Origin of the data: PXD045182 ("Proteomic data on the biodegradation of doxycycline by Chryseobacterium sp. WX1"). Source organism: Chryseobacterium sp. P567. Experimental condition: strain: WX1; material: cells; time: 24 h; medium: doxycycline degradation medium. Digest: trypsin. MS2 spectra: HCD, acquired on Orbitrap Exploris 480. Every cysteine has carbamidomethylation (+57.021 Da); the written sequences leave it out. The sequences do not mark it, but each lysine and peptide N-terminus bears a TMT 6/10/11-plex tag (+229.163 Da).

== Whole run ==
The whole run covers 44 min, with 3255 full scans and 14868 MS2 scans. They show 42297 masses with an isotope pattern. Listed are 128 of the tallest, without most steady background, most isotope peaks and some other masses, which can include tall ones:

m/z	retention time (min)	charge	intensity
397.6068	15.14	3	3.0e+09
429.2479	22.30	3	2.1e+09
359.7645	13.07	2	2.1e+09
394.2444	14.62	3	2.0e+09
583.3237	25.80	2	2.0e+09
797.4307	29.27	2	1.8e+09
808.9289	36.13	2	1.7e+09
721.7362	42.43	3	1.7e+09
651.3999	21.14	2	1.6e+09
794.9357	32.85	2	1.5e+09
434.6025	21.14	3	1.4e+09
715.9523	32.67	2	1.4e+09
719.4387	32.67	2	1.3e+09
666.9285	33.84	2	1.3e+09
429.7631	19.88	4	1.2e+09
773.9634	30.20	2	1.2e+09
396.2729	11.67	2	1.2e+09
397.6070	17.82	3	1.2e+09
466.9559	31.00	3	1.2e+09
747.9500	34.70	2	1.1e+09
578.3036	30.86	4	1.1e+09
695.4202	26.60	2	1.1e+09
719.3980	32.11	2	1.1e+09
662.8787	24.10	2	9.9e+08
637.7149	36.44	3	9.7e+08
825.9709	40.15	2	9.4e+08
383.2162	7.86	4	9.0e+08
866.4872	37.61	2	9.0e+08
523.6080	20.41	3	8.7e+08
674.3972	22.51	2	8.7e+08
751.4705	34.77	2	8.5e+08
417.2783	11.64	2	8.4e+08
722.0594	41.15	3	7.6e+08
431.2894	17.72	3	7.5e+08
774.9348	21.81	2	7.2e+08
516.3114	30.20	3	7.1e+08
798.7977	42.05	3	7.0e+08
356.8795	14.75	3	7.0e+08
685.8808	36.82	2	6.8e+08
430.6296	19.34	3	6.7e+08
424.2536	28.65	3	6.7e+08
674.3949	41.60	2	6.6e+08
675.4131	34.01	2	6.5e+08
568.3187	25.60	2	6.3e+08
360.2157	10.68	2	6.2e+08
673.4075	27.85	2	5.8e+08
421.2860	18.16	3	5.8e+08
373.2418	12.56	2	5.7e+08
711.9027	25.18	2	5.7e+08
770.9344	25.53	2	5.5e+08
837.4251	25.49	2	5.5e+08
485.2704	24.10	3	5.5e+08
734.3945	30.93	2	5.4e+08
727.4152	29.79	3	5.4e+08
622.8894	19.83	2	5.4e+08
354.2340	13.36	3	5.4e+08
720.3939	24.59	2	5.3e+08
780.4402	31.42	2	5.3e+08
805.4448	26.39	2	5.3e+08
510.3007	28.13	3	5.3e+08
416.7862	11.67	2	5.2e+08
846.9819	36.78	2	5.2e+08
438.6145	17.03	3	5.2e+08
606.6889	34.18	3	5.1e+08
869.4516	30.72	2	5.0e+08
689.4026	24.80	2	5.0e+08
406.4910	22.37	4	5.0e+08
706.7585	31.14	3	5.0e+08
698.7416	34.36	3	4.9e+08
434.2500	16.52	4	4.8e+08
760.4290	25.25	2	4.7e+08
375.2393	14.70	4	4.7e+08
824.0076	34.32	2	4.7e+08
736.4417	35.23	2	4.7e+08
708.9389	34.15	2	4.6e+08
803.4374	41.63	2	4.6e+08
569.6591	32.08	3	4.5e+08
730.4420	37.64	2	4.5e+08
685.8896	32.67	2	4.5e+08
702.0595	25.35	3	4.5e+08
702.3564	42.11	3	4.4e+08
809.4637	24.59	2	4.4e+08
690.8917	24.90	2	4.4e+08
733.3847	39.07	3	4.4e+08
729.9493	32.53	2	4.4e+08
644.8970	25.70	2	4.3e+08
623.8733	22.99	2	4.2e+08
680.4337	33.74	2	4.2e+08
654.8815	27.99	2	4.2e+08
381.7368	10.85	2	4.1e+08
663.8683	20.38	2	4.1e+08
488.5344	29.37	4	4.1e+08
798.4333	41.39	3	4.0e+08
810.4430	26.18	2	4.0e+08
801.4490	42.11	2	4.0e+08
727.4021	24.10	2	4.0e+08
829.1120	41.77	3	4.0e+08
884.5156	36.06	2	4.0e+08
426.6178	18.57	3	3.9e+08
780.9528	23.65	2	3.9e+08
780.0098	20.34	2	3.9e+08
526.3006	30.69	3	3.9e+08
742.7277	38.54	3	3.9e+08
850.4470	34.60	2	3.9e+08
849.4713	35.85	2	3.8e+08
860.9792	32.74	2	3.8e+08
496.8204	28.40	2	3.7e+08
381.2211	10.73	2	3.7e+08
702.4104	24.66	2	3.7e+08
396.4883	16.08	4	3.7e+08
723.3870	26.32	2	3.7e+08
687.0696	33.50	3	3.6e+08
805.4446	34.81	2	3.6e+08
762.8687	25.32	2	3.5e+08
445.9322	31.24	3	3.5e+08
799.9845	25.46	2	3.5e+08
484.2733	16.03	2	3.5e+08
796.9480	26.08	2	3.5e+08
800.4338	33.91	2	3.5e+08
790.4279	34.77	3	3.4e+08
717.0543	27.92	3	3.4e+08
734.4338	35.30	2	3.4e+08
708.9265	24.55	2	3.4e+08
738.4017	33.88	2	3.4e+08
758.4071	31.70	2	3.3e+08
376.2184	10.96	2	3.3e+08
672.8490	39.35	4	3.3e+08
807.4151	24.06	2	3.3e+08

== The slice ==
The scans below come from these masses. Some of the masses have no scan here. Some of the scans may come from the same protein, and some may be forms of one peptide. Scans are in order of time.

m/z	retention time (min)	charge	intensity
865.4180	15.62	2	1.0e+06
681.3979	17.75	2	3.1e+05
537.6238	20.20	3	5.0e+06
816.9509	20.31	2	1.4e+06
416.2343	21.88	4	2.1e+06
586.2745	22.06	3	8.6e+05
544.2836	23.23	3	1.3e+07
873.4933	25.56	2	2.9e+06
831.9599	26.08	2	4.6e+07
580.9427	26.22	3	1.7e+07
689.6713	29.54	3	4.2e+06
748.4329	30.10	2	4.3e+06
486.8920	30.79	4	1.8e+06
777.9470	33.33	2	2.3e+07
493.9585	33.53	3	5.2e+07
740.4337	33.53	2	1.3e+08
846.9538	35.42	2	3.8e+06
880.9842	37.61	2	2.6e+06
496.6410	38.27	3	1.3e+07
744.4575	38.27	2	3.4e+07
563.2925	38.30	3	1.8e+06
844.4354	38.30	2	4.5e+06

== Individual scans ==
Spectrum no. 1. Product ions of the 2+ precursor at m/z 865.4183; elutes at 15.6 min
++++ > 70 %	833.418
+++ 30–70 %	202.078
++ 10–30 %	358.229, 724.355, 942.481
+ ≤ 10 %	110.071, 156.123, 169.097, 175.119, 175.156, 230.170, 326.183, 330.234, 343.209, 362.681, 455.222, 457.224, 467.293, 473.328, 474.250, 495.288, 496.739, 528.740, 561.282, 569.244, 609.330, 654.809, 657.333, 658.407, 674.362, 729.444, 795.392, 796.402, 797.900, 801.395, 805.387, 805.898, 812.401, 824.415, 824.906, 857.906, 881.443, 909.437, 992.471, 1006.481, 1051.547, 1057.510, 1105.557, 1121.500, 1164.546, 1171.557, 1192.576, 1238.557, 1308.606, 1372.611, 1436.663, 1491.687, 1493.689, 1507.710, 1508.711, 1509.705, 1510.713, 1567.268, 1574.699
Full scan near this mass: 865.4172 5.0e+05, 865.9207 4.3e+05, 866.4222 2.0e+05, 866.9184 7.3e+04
Fragment matches: 175.12: y1 +R, 343.21: y3 +PA, 474.25: y4 +M, 561.28: y5 +S, 674.36: y6 +I, 1006.48: y9 +ANM(ox), 1121.50: y10 +D, 1372.61: y12 +HN, 358.23: b1 +Q, 495.29: b2 +H, 609.33: b3 +N, 724.36: b4 +D, 795.39: b5 +A, 909.44: b6 +N, 455.22: b6^2, 528.74: b7^2 +M(ox), 326.18: y3-NH3, 457.22: y4-NH3, 657.33: y6-NH3, 942.48: y9-CH4SO, 1057.51: y10-CH4SO, 1171.56: y11-CH4SO, 1308.61: y12-CH4SO, 992.47: b7-CH4SO, 1105.56: b8-CH4SO, 330.23: a1, 467.29: a2, 881.44: a6, 833.42: prec-CH4SO^2, 110.07: imm. H, 230.17: whole tag
Suggested sequence: QHNDANM(ox)ISMPAR 99%

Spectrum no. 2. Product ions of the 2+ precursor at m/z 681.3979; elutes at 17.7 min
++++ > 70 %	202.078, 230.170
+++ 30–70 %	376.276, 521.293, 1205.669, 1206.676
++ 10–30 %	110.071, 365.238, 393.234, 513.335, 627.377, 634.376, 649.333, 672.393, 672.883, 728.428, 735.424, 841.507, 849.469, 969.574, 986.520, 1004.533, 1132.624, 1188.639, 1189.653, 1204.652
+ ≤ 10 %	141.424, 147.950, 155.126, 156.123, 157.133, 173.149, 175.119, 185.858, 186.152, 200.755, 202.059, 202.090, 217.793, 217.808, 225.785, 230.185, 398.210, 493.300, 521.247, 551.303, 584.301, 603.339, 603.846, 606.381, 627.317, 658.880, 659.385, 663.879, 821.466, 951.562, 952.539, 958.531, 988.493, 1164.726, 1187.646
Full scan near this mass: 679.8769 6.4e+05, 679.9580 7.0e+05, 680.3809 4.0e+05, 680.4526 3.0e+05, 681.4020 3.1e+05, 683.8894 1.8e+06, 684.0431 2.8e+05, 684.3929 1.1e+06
Fragment matches: 376.28: y1 +K, 513.34: y2 +H, 627.38: y3 +N, 728.43: y4 +T, 841.51: y5 +I, 969.57: y6 +Q, 393.23: b1 +Y, 521.29: b2 +Q, 634.38: b3 +I, 735.42: b4 +T, 849.47: b5 +N, 986.52: b6 +H, 951.56: y6-H2O, 952.54: y6-NH3, 365.24: a1, 493.30: a2, 606.38: a3, 958.53: a6, 672.39: prec-H2O^2, 672.88: prec-NH3^2, 110.07: imm. H, 230.17: whole tag
Suggested sequence: YQITNHK 99%

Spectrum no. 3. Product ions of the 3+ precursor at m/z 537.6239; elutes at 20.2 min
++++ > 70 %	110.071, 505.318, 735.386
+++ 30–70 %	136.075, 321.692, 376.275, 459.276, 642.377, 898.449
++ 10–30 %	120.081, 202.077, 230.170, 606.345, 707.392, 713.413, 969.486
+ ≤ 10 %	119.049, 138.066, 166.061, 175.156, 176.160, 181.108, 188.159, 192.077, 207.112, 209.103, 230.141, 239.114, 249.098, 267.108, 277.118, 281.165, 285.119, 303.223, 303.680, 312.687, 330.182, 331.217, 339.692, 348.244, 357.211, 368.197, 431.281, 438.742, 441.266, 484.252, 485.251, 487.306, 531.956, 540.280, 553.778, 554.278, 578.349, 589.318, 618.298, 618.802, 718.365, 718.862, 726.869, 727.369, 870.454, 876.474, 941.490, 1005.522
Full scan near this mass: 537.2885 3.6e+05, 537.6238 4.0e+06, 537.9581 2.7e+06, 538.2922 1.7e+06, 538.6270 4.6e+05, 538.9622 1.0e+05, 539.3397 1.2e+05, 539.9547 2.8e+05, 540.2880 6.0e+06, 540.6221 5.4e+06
Fragment matches: 376.28: y1 +K, 505.32: y2 +E, 642.38: y3 +H, 321.69: y3^2, 713.41: y4 +A, 357.21: y4^2, 876.47: y5 +Y, 438.74: y5^2, 1005.52: y6 +E, 331.22: b1 +T, 459.28: b2 +Q, 606.35: b3 +F, 735.39: b4 +E, 898.45: b5 +Y, 969.49: b6 +A, 553.78: b7^2 +H, 618.30: b8^2 +E, 487.31: y2-H2O, 312.69: y3-H2O^2, 441.27: b2-H2O, 589.32: b3-NH3, 718.37: b4-NH3, 303.22: a1, 431.28: a2, 578.35: a3, 707.39: a4, 870.45: a5, 941.49: a6, 181.11: int(AH-CO), 209.10: int(AH), 239.11: int(HE-CO), 249.10: int(HE-H2O), 267.11: int(HE), 277.12: int(FE), 110.07: imm. H, 120.08: imm. F, 136.08: imm. Y, 230.17: whole tag, 618.80: b8^2+i
Suggested sequence: TQFEYAHEK 99%

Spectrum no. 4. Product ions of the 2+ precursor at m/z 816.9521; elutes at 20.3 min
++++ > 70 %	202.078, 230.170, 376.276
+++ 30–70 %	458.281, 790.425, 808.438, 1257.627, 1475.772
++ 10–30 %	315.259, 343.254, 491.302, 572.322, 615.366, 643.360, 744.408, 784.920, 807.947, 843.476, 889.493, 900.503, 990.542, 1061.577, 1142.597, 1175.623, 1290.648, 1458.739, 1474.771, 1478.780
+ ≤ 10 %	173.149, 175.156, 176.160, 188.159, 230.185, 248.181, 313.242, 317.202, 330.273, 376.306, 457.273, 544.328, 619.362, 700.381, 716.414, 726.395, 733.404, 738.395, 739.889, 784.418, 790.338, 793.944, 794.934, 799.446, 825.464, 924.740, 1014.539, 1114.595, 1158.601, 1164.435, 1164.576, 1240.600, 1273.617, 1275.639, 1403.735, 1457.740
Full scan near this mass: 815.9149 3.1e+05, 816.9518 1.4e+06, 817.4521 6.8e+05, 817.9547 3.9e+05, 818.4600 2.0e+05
Fragment matches: 376.28: y1 +K, 491.30: y2 +D, 619.36: y3 +Q, 733.40: y4 +N, 790.43: y5 +G, 889.49: y6 +V, 990.54: y7 +T, 1061.58: y8 +A, 1175.62: y9 +N, 1290.65: y10 +D, 343.25: b1 +I, 458.28: b2 +D, 572.32: b3 +N, 643.36: b4 +A, 744.41: b5 +T, 843.48: b6 +V, 900.50: b7 +G, 1014.54: b8 +N, 1142.60: b9 +Q, 1257.63: b10 +D, 1158.60: y9-NH3, 1273.62: y10-NH3, 726.40: b5-H2O, 825.46: b6-H2O, 1240.60: b10-NH3, 315.26: a1, 544.33: a3, 615.37: a4, 716.41: a5, 807.95: prec-H2O^2, 808.44: prec-NH3^2, 230.17: whole tag
Suggested sequence: IDNATVGNQDK 99%

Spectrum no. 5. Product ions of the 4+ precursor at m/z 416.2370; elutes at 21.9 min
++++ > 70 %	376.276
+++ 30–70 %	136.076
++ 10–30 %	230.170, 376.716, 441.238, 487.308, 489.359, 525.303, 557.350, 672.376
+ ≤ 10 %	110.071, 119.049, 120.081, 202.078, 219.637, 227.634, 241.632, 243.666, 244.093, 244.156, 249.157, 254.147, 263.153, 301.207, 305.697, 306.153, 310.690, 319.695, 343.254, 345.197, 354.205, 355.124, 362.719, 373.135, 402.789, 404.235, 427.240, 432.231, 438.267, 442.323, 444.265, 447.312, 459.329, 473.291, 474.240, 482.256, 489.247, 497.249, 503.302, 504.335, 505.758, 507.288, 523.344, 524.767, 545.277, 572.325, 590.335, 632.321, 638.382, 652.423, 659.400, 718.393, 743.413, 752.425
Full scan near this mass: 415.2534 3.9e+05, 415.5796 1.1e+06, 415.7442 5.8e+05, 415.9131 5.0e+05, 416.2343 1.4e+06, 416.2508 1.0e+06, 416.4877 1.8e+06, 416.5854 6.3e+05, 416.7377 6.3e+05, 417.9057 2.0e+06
Fragment matches: 376.28: y1 +K, 489.36: y2 +I, 652.42: y3 +Y, 301.21: b1 +A, 438.27: b2 +H, 219.64: b2^2, 525.30: b3 +S, 263.15: b3^2, 638.38: b4 +L, 319.70: b4^2, 752.43: b5 +N, 376.72: b5^2, 441.24: b6^2 +E, 505.76: b7^2 +E, 507.29: b3-H2O, 254.15: b3-H2O^2, 310.69: b4-H2O^2, 432.23: b6-H2O^2, 497.25: b7-NH3^2, 244.09: int(NE), 355.12: int(NEE-H2O), 373.14: int(NEE), 110.07: imm. H, 136.08: imm. Y, 230.17: whole tag
Suggested sequence: AHSLNEEYIK 99%

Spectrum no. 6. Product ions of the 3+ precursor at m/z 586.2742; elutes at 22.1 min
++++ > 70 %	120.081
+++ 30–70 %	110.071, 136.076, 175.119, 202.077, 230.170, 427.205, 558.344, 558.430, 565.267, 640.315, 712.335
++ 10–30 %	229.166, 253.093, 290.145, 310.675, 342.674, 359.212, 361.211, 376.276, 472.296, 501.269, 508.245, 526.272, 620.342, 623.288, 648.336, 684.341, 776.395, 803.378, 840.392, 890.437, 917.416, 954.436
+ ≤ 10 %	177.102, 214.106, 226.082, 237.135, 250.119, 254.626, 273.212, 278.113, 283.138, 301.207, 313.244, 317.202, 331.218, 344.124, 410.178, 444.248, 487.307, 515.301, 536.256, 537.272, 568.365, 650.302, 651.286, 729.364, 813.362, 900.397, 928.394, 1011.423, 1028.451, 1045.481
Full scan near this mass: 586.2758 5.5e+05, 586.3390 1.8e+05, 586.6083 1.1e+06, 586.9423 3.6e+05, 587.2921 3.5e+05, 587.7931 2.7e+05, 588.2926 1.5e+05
Fragment matches: 175.12: y1 +R, 290.15: y2 +D, 427.21: y3 +H, 214.11: y3^2, 526.27: y4 +V, 640.32: y5 +N, 803.38: y6 +Y, 917.42: y7 +N, 1045.48: y8 +Q, 361.21: b1 +M, 508.25: b2 +M(ox), 565.27: b3 +G, 712.34: b4 +F, 840.39: b5 +Q, 954.44: b6 +N, 410.18: y3-NH3, 623.29: y5-NH3, 900.40: y7-NH3, 1028.45: y8-NH3, 444.25: b2-CH4SO, 501.27: b3-CH4SO, 648.34: b4-CH4SO, 776.40: b5-CH4SO, 890.44: b6-CH4SO, 537.27: a3, 684.34: a4, 237.14: int(VH), 250.12: int(NY-CO), 253.09: int(HD), 278.11: int(NY), 110.07: imm. H, 120.08: imm. F, 136.08: imm. Y, 230.17: whole tag
Suggested sequence: MM(ox)GFQNYNVHDR 98%

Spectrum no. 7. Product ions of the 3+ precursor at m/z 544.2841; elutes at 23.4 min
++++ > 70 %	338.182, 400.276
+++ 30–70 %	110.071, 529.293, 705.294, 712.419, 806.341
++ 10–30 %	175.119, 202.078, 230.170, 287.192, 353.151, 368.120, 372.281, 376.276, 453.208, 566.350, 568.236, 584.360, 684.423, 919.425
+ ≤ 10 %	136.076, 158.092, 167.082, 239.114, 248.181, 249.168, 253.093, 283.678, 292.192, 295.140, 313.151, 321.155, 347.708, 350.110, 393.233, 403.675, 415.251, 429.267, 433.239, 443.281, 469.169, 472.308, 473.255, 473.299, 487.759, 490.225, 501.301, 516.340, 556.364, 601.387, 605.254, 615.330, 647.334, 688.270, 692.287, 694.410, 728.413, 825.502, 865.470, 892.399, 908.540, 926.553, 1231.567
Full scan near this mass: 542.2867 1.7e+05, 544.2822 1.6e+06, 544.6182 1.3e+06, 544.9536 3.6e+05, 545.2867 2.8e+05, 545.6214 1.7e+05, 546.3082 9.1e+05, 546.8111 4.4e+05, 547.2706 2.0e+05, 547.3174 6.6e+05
Fragment matches: 175.12: y1 +R, 338.18: y2 +Y, 453.21: y3 +D, 568.24: y4 +D, 705.29: y5 +H, 353.15: y5^2, 806.34: y6 +T, 403.68: y6^2, 919.43: y7 +L, 1231.57: y10 +PSQ, 287.19: b1 +G, 400.28: b2 +I, 584.36: b4 +PS, 712.42: b5 +Q, 825.50: b6 +L, 926.55: b7 +T, 647.33: b10^2 +HDD, 158.09: y1-NH3, 321.16: y2-NH3, 688.27: y5-NH3, 566.35: b4-H2O, 694.41: b5-H2O, 908.54: b7-H2O, 372.28: a2, 556.36: a4, 684.42: a5, 239.11: int(TH), 253.09: int(HD), 295.14: int(PSQ-H2O), 313.15: int(PSQ), 368.12: int(HDD), 469.17: int(THDD), 110.07: imm. H, 136.08: imm. Y, 230.17: whole tag
Suggested sequence: GIPSQLTHDDYR 99%

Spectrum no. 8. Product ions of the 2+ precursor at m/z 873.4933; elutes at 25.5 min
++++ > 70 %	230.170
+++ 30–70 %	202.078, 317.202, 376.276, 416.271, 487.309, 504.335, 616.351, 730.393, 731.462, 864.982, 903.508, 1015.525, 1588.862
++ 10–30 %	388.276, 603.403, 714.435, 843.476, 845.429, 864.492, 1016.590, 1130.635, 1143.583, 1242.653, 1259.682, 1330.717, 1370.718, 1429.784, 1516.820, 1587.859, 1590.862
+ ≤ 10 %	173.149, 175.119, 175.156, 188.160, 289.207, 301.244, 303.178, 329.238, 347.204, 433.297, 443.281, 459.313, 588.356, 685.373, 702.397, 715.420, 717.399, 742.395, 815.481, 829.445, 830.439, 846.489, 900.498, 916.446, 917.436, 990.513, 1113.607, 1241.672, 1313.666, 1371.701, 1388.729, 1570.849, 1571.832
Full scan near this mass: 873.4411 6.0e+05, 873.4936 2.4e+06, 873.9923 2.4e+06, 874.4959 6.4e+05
Fragment matches: 376.28: y1 +K, 504.34: y2 +Q, 603.40: y3 +V, 731.46: y4 +Q, 846.49: y5 +D, 903.51: y6 +G, 1016.59: y7 +L, 1130.64: y8 +N, 1259.68: y9 +E, 1330.72: y10 +A, 1429.78: y11 +V, 317.20: b1 +S, 416.27: b2 +V, 487.31: b3 +A, 616.35: b4 +E, 730.39: b5 +N, 843.48: b6 +L, 900.50: b7 +G, 1015.53: b8 +D, 1143.58: b9 +Q, 1242.65: b10 +V, 1370.72: b11 +Q, 714.44: y4-NH3, 1113.61: y8-NH3, 1241.67: y9-H2O, 289.21: a1, 388.28: a2, 459.31: a3, 588.36: a4, 702.40: a5, 815.48: a6, 864.49: prec-H2O^2, 864.98: prec-NH3^2, 230.17: whole tag
Suggested sequence: SVAENLGDQVQK 99%

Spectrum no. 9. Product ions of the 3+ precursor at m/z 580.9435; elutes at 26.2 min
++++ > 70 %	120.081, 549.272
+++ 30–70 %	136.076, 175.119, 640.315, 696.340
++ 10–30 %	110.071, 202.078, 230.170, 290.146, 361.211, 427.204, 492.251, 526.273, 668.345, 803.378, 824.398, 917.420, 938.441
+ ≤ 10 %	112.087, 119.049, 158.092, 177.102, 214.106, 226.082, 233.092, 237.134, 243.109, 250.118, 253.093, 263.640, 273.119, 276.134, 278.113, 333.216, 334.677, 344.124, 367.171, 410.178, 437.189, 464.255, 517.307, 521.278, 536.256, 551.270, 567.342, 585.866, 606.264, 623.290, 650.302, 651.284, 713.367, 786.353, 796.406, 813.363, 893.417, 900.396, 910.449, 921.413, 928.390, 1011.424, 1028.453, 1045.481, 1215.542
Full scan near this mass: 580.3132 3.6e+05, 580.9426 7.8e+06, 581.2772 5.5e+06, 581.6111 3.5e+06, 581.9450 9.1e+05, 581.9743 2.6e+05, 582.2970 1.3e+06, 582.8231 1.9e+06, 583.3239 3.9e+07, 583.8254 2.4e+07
Against scan 6, this peptide measures about 15.99 Da lighter. Shared peaks include scan 6's y2, y3, y3^2, y4, y5, y6, y7 and y8. Shifted by that mass: that scan's b2 to 492.25, b3 to 549.27, b4 to 696.34, b5 to 824.40, b6 to 938.44.
Fragment matches: 175.12: y1 +R, 290.15: y2 +D, 427.20: y3 +H, 214.11: y3^2, 526.27: y4 +V, 263.64: y4^2, 640.32: y5 +N, 803.38: y6 +Y, 917.42: y7 +N, 1045.48: y8 +Q, 361.21: b1 +M, 492.25: b2 +M, 549.27: b3 +G, 696.34: b4 +F, 824.40: b5 +Q, 938.44: b6 +N, 1215.54: b8 +YN, 158.09: y1-NH3, 273.12: y2-NH3, 410.18: y3-NH3, 623.29: y5-NH3, 786.35: y6-NH3, 900.40: y7-NH3, 1028.45: y8-NH3, 921.41: b6-NH3, 333.22: a1, 464.26: a2, 521.28: a3, 668.35: a4, 796.41: a5, 910.45: a6, 237.13: int(VH), 243.11: int(QN), 250.12: int(NY-CO), 253.09: int(HD), 276.13: int(FQ), 278.11: int(NY), 110.07: imm. H, 112.09: imm. R-NH3, 120.08: imm. F, 136.08: imm. Y, 230.17: whole tag
Suggested sequence: MMGFQNYNVHDR 99%

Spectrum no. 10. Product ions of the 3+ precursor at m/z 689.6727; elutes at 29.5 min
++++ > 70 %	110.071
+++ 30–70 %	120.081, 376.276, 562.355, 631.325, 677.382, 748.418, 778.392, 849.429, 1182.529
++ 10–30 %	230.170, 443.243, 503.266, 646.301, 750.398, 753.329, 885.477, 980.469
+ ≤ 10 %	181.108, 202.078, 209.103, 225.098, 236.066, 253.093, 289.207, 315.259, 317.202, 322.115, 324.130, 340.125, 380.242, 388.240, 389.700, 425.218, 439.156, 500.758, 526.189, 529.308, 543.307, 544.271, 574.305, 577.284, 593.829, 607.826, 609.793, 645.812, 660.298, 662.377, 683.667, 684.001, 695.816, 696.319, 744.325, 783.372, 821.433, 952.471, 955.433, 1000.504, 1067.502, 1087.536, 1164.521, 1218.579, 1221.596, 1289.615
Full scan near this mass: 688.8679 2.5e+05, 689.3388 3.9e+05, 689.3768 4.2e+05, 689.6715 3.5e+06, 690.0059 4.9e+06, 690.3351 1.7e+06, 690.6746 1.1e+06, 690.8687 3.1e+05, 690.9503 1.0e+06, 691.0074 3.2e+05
Fragment matches: 376.28: y1 +K, 562.36: y2 +W, 677.38: y3 +D, 748.42: y4 +A, 885.48: y5 +H, 443.24: y5^2, 1000.50: y6 +D, 500.76: y6^2, 1087.54: y7 +S, 544.27: y7^2, 1218.58: y8 +M, 609.79: y8^2, 1289.62: y9 +A, 317.20: b1 +S, 388.24: b2 +A, 503.27: b3 +D, 574.31: b4 +A, 631.33: b5 +G, 778.39: b6 +F, 849.43: b7 +A, 980.47: b8 +M, 1067.50: b9 +S, 1182.53: b10 +D, 660.30: b11^2 +H, 695.82: b12^2 +A, 753.33: b13^2 +D, 1164.52: b10-H2O, 744.33: b13-H2O^2, 289.21: a1, 750.40: a6, 821.43: a7, 952.47: a8, 683.67: prec-H2O^3, 684.00: prec-NH3^3, 181.11: int(HA-CO), 209.10: int(HA), 225.10: int(DH-CO), 253.09: int(DH), 322.12: int(SDH-H2O), 324.13: int(DHA), 340.13: int(SDH), 439.16: int(DHAD), 110.07: imm. H, 120.08: imm. F, 230.17: whole tag, 696.32: b12^2+i
Suggested sequence: SADAGFAMSDHADWK 99%

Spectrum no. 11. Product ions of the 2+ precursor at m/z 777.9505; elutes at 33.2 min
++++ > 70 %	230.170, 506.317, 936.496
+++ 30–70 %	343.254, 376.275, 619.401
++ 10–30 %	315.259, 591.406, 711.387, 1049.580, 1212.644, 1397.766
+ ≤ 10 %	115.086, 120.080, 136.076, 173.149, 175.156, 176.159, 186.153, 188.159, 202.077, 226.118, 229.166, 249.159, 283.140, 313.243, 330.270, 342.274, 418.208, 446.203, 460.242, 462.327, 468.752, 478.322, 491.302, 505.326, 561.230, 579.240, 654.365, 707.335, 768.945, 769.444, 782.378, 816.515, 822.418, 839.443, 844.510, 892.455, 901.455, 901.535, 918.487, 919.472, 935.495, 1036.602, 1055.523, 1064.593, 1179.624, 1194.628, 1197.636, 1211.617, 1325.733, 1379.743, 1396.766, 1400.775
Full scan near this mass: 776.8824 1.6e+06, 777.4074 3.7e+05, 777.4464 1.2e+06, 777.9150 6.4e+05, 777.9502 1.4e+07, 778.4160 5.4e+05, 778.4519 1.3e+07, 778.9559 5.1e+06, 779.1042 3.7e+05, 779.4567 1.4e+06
Fragment matches: 376.28: y1 +K, 491.30: y2 +D, 654.37: y3 +Y, 711.39: y4 +G, 839.44: y5 +Q, 936.50: y6 +P, 468.75: y6^2, 1049.58: y7 +L, 1212.64: y8 +Y, 343.25: b1 +I, 506.32: b2 +Y, 619.40: b3 +L, 844.51: b5 +PQ, 901.54: b6 +G, 1064.59: b7 +Y, 1179.62: b8 +D, 822.42: y5-NH3, 918.49: y6-H2O, 919.47: y6-NH3, 460.24: y6-NH3^2, 1194.63: y8-H2O, 315.26: a1, 478.32: a2, 591.41: a3, 816.52: a5, 1036.60: a7, 768.95: prec-H2O^2, 226.12: int(PQ), 283.14: int(PQG), 446.20: int(PQGY), 561.23: int(PQGYD), 136.08: imm. Y, 230.17: whole tag
Suggested sequence: IYLPQGYDK 99%

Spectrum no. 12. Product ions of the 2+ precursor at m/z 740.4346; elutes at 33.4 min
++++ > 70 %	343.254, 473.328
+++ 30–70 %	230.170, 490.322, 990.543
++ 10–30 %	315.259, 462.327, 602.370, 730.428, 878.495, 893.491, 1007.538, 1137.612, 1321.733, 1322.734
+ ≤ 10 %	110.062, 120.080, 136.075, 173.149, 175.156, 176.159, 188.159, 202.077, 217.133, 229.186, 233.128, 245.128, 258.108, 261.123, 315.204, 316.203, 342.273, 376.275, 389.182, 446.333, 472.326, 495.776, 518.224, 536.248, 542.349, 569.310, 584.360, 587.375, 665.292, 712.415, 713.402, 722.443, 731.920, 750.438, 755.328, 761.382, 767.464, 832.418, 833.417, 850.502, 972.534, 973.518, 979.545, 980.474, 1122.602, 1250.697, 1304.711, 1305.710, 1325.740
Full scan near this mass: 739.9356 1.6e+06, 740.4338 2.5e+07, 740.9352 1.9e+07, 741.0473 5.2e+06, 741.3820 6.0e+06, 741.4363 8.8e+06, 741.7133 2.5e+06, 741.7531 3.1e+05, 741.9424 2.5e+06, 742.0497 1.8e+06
Fragment matches: 376.28: y1 +K, 473.33: y2 +P, 602.37: y3 +E, 730.43: y4 +Q, 893.49: y5 +Y, 990.54: y6 +P, 495.78: y6^2, 1137.61: y7 +F, 569.31: y7^2, 343.25: b1 +L, 490.32: b2 +F, 587.38: b3 +P, 750.44: b4 +Y, 878.50: b5 +Q, 1007.54: b6 +E, 584.36: y3-H2O, 712.42: y4-H2O, 713.40: y4-NH3, 972.53: y6-H2O, 973.52: y6-NH3, 315.26: a1, 462.33: a2, 722.44: a4, 850.50: a5, 979.55: a6, 731.92: prec-NH3^2, 217.13: int(FP-CO), 233.13: int(PY-CO), 245.13: int(FP), 258.11: int(QE), 261.12: int(PY), 389.18: int(PYQ), 518.22: int(PYQE), 536.25: int(FPYQ), 120.08: imm. F, 136.08: imm. Y, 230.17: whole tag
Suggested sequence: LFPYQEPK 99%

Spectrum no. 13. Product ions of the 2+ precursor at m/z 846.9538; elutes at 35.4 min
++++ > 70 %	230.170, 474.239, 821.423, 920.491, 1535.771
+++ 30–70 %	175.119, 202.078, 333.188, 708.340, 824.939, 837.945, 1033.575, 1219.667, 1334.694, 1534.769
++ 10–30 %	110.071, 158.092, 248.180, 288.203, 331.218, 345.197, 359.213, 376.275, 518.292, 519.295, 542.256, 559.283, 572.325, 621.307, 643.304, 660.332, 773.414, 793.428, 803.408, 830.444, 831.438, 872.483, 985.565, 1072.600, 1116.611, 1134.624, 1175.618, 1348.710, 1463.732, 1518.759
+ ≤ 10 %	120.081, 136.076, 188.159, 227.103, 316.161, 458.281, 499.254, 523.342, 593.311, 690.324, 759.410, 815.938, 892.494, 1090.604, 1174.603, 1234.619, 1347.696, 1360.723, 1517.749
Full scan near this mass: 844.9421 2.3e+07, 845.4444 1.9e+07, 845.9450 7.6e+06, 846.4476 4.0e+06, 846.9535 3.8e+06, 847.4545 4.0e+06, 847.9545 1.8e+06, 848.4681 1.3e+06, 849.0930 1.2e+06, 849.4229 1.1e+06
Fragment matches: 175.12: y1 +R, 333.19: y3 +GT, 559.28: y5 +PE, 660.33: y6 +T, 773.41: y7 +I, 872.48: y8 +V, 985.57: y9 +L, 1072.60: y10 +S, 1219.67: y11 +F, 1334.69: y12 +D, 359.21: b1 +E, 474.24: b2 +D, 621.31: b3 +F, 708.34: b4 +S, 821.42: b5 +L, 920.49: b6 +V, 1033.58: b7 +I, 1134.62: b8 +T, 1360.72: b10 +PE, 158.09: y1-NH3, 316.16: y3-NH3, 542.26: y5-NH3, 643.30: y6-NH3, 690.32: b4-H2O, 803.41: b5-H2O, 1116.61: b8-H2O, 331.22: a1, 593.31: a3, 793.43: a5, 892.49: a6, 837.95: prec-H2O^2, 227.10: int(PE), 120.08: imm. F, 230.17: whole tag
Suggested sequence: EDFSLVITPEGTR 99%

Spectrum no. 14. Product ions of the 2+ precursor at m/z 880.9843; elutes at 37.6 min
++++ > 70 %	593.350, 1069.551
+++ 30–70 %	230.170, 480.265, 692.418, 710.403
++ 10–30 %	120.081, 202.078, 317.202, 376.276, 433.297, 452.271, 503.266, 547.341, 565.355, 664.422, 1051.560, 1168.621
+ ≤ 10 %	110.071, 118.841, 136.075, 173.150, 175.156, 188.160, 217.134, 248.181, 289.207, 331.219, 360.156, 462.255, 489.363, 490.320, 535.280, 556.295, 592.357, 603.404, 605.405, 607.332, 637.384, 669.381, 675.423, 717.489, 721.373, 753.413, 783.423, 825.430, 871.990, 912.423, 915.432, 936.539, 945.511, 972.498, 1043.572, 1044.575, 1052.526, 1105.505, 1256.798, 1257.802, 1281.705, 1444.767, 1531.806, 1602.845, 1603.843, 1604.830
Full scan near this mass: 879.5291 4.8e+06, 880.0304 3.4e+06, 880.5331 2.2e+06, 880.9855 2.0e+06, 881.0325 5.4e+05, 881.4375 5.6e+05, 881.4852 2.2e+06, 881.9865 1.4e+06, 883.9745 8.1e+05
Fragment matches: 376.28: y1 +K, 433.30: y2 +G, 547.34: y3 +N, 710.40: y4 +Y, 825.43: y5 +D, 972.50: y6 +F, 1069.55: y7 +P, 535.28: y7^2, 1168.62: y8 +V, 1281.71: y9 +L, 1444.77: y10 +Y, 317.20: b1 +S, 480.27: b2 +Y, 593.35: b3 +L, 692.42: b4 +V, 936.54: b6 +PF, 1051.56: b7 +D, 1052.53: y7-NH3, 462.26: b2-H2O, 289.21: a1, 452.27: a2, 565.36: a3, 664.42: a4, 360.16: int(PFD), 120.08: imm. F, 136.08: imm. Y, 230.17: whole tag
Suggested sequence: SYLVPFDYNGK 99%

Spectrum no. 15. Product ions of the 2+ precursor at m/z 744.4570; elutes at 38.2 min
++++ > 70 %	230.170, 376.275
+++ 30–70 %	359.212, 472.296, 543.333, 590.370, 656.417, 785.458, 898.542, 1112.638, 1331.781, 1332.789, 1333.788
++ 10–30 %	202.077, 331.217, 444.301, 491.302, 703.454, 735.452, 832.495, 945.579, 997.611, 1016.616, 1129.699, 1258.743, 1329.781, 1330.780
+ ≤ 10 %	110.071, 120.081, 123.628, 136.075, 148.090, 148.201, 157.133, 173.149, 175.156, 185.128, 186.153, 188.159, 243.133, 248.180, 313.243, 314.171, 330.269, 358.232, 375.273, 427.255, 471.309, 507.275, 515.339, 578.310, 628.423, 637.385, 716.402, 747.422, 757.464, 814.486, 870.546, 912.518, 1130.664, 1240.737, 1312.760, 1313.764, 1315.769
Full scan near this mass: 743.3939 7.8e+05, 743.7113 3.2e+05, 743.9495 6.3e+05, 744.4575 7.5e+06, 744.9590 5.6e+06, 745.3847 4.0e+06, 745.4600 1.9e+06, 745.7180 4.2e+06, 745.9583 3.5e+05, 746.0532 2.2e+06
Fragment matches: 376.28: y1 +K, 491.30: y2 +D, 590.37: y3 +V, 703.45: y4 +I, 832.50: y5 +E, 945.58: y6 +I, 1016.62: y7 +A, 1129.70: y8 +L, 359.21: b1 +E, 472.30: b2 +L, 543.33: b3 +A, 656.42: b4 +I, 785.46: b5 +E, 898.54: b6 +I, 997.61: b7 +V, 1112.64: b8 +D, 814.49: y5-H2O, 331.22: a1, 444.30: a2, 515.34: a3, 628.42: a4, 757.46: a5, 870.55: a6, 735.45: prec-H2O^2, 157.13: int(LA-CO), 185.13: int(LA), 243.13: int(IE), 314.17: int(AIE), 427.26: int(LAIE), 230.17: whole tag
Suggested sequence: ELAIEIVDK 99%

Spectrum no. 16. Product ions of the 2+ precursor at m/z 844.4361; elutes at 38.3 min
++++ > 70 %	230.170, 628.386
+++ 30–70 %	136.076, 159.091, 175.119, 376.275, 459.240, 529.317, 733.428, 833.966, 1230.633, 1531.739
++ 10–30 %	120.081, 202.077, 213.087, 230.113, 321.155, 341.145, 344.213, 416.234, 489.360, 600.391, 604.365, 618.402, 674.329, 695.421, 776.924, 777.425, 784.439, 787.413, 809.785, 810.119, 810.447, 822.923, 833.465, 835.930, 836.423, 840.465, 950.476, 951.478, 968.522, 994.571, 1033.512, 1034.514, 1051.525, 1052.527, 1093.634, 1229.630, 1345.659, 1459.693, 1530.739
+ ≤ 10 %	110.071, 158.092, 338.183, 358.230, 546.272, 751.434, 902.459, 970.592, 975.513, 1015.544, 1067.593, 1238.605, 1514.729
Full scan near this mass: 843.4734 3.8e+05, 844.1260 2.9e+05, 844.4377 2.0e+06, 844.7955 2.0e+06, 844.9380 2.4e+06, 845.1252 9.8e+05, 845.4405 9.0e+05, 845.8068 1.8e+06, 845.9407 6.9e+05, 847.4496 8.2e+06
Fragment matches: 175.12: y1 +R, 338.18: y2 +Y, 1229.63: y9, 344.21: b1 +N, 459.24: b2 +D, 546.27: b3 +S, 674.33: b4 +Q, 787.41: b5 +L, 950.48: b6 +Y, 1051.53: b7 +T, 158.09: y1-NH3, 321.16: y2-NH3, 1033.51: b7-H2O, 835.93: prec-NH3^2, 136.08: imm. Y, 159.09: imm. W, 230.17: whole tag, 951.48: b6+i, 1052.53: b7+i
Suggested sequence: NDSQLYTWLYR 99%

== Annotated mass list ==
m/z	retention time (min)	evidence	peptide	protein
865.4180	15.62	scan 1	QHNDANM(ox)ISMPAR	rpiB
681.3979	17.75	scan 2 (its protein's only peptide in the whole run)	YQITNHK	DUF1579 domain-containing protein (A0A411DS50) (rests on one peptide)
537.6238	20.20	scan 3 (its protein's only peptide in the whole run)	TQFEYAHEK	YD repeat-containing protein (A0A411DJE5) (rests on one peptide)
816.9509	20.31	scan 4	IDNATVGNQDK	DUF2723 domain-containing protein (A0A411DN68)
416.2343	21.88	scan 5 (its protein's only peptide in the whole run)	AHSLNEEYIK	WbqC-like protein family protein (A0A1N7NB11) (rests on one peptide)
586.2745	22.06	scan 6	MM(ox)GFQNYNVHDR	DUF2723 domain-containing protein (A0A411DN68)
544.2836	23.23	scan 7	GIPSQLTHDDYR	DUF2723 domain-containing protein (A0A411DN68)
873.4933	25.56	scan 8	SVAENLGDQVQK	Translocation/assembly module TamB (A0A411DQ54)
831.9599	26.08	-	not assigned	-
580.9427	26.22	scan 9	MMGFQNYNVHDR	DUF2723 domain-containing protein (A0A411DN68)
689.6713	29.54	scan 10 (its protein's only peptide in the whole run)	SADAGFAMSDHADWK	Ligase-associated DNA damage response exonuclease (A0A411DTY8) (rests on one peptide)
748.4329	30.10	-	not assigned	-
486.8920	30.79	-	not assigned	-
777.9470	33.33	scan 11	IYLPQGYDK	Alpha/beta hydrolase (A0A411DSJ0)
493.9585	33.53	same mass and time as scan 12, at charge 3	LFPYQEPK	a variant or close relative of Alpha/beta hydrolase (A0A411DSJ0)
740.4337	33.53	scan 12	LFPYQEPK	a variant or close relative of Alpha/beta hydrolase (A0A411DSJ0)
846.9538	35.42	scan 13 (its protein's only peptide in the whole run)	EDFSLVITPEGTR	Glycerol acyltransferase (A0A411DJ14) (rests on one peptide)
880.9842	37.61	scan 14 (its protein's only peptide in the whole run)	SYLVPFDYNGK	M28 family peptidase (A0A411DRA9) (rests on one peptide)
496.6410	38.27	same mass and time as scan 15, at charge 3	ELAIEIVDK	rpiB
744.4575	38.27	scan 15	ELAIEIVDK	rpiB
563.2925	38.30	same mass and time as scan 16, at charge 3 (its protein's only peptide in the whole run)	NDSQLYTWLYR	Sigma-70 family RNA polymerase sigma factor (A0AAD0Z1C3) (rests on one peptide)
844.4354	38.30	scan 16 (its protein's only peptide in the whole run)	NDSQLYTWLYR	Sigma-70 family RNA polymerase sigma factor (A0AAD0Z1C3) (rests on one peptide)

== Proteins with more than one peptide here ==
- Scans 1 and 15: 2 peptides of Ribose 5-phosphate isomerase B (rpiB, A0AAD0YU03, Chryseobacterium indologenes). These scans cover residues 98-110 and 115-123 of its 144 residues.
- Scans 4, 6, 7 and 9: 3 peptides of DUF2723 domain-containing protein (EU348_11280, A0A411DN68, Chryseobacterium indologenes). These scans cover residues 530-540, 653-664 and 737-748 of its 1161 residues.
- Scans 11 and 12: 2 peptides of Alpha/beta hydrolase (EU348_20090, A0A411DSJ0, Chryseobacterium indologenes) or of its close relatives.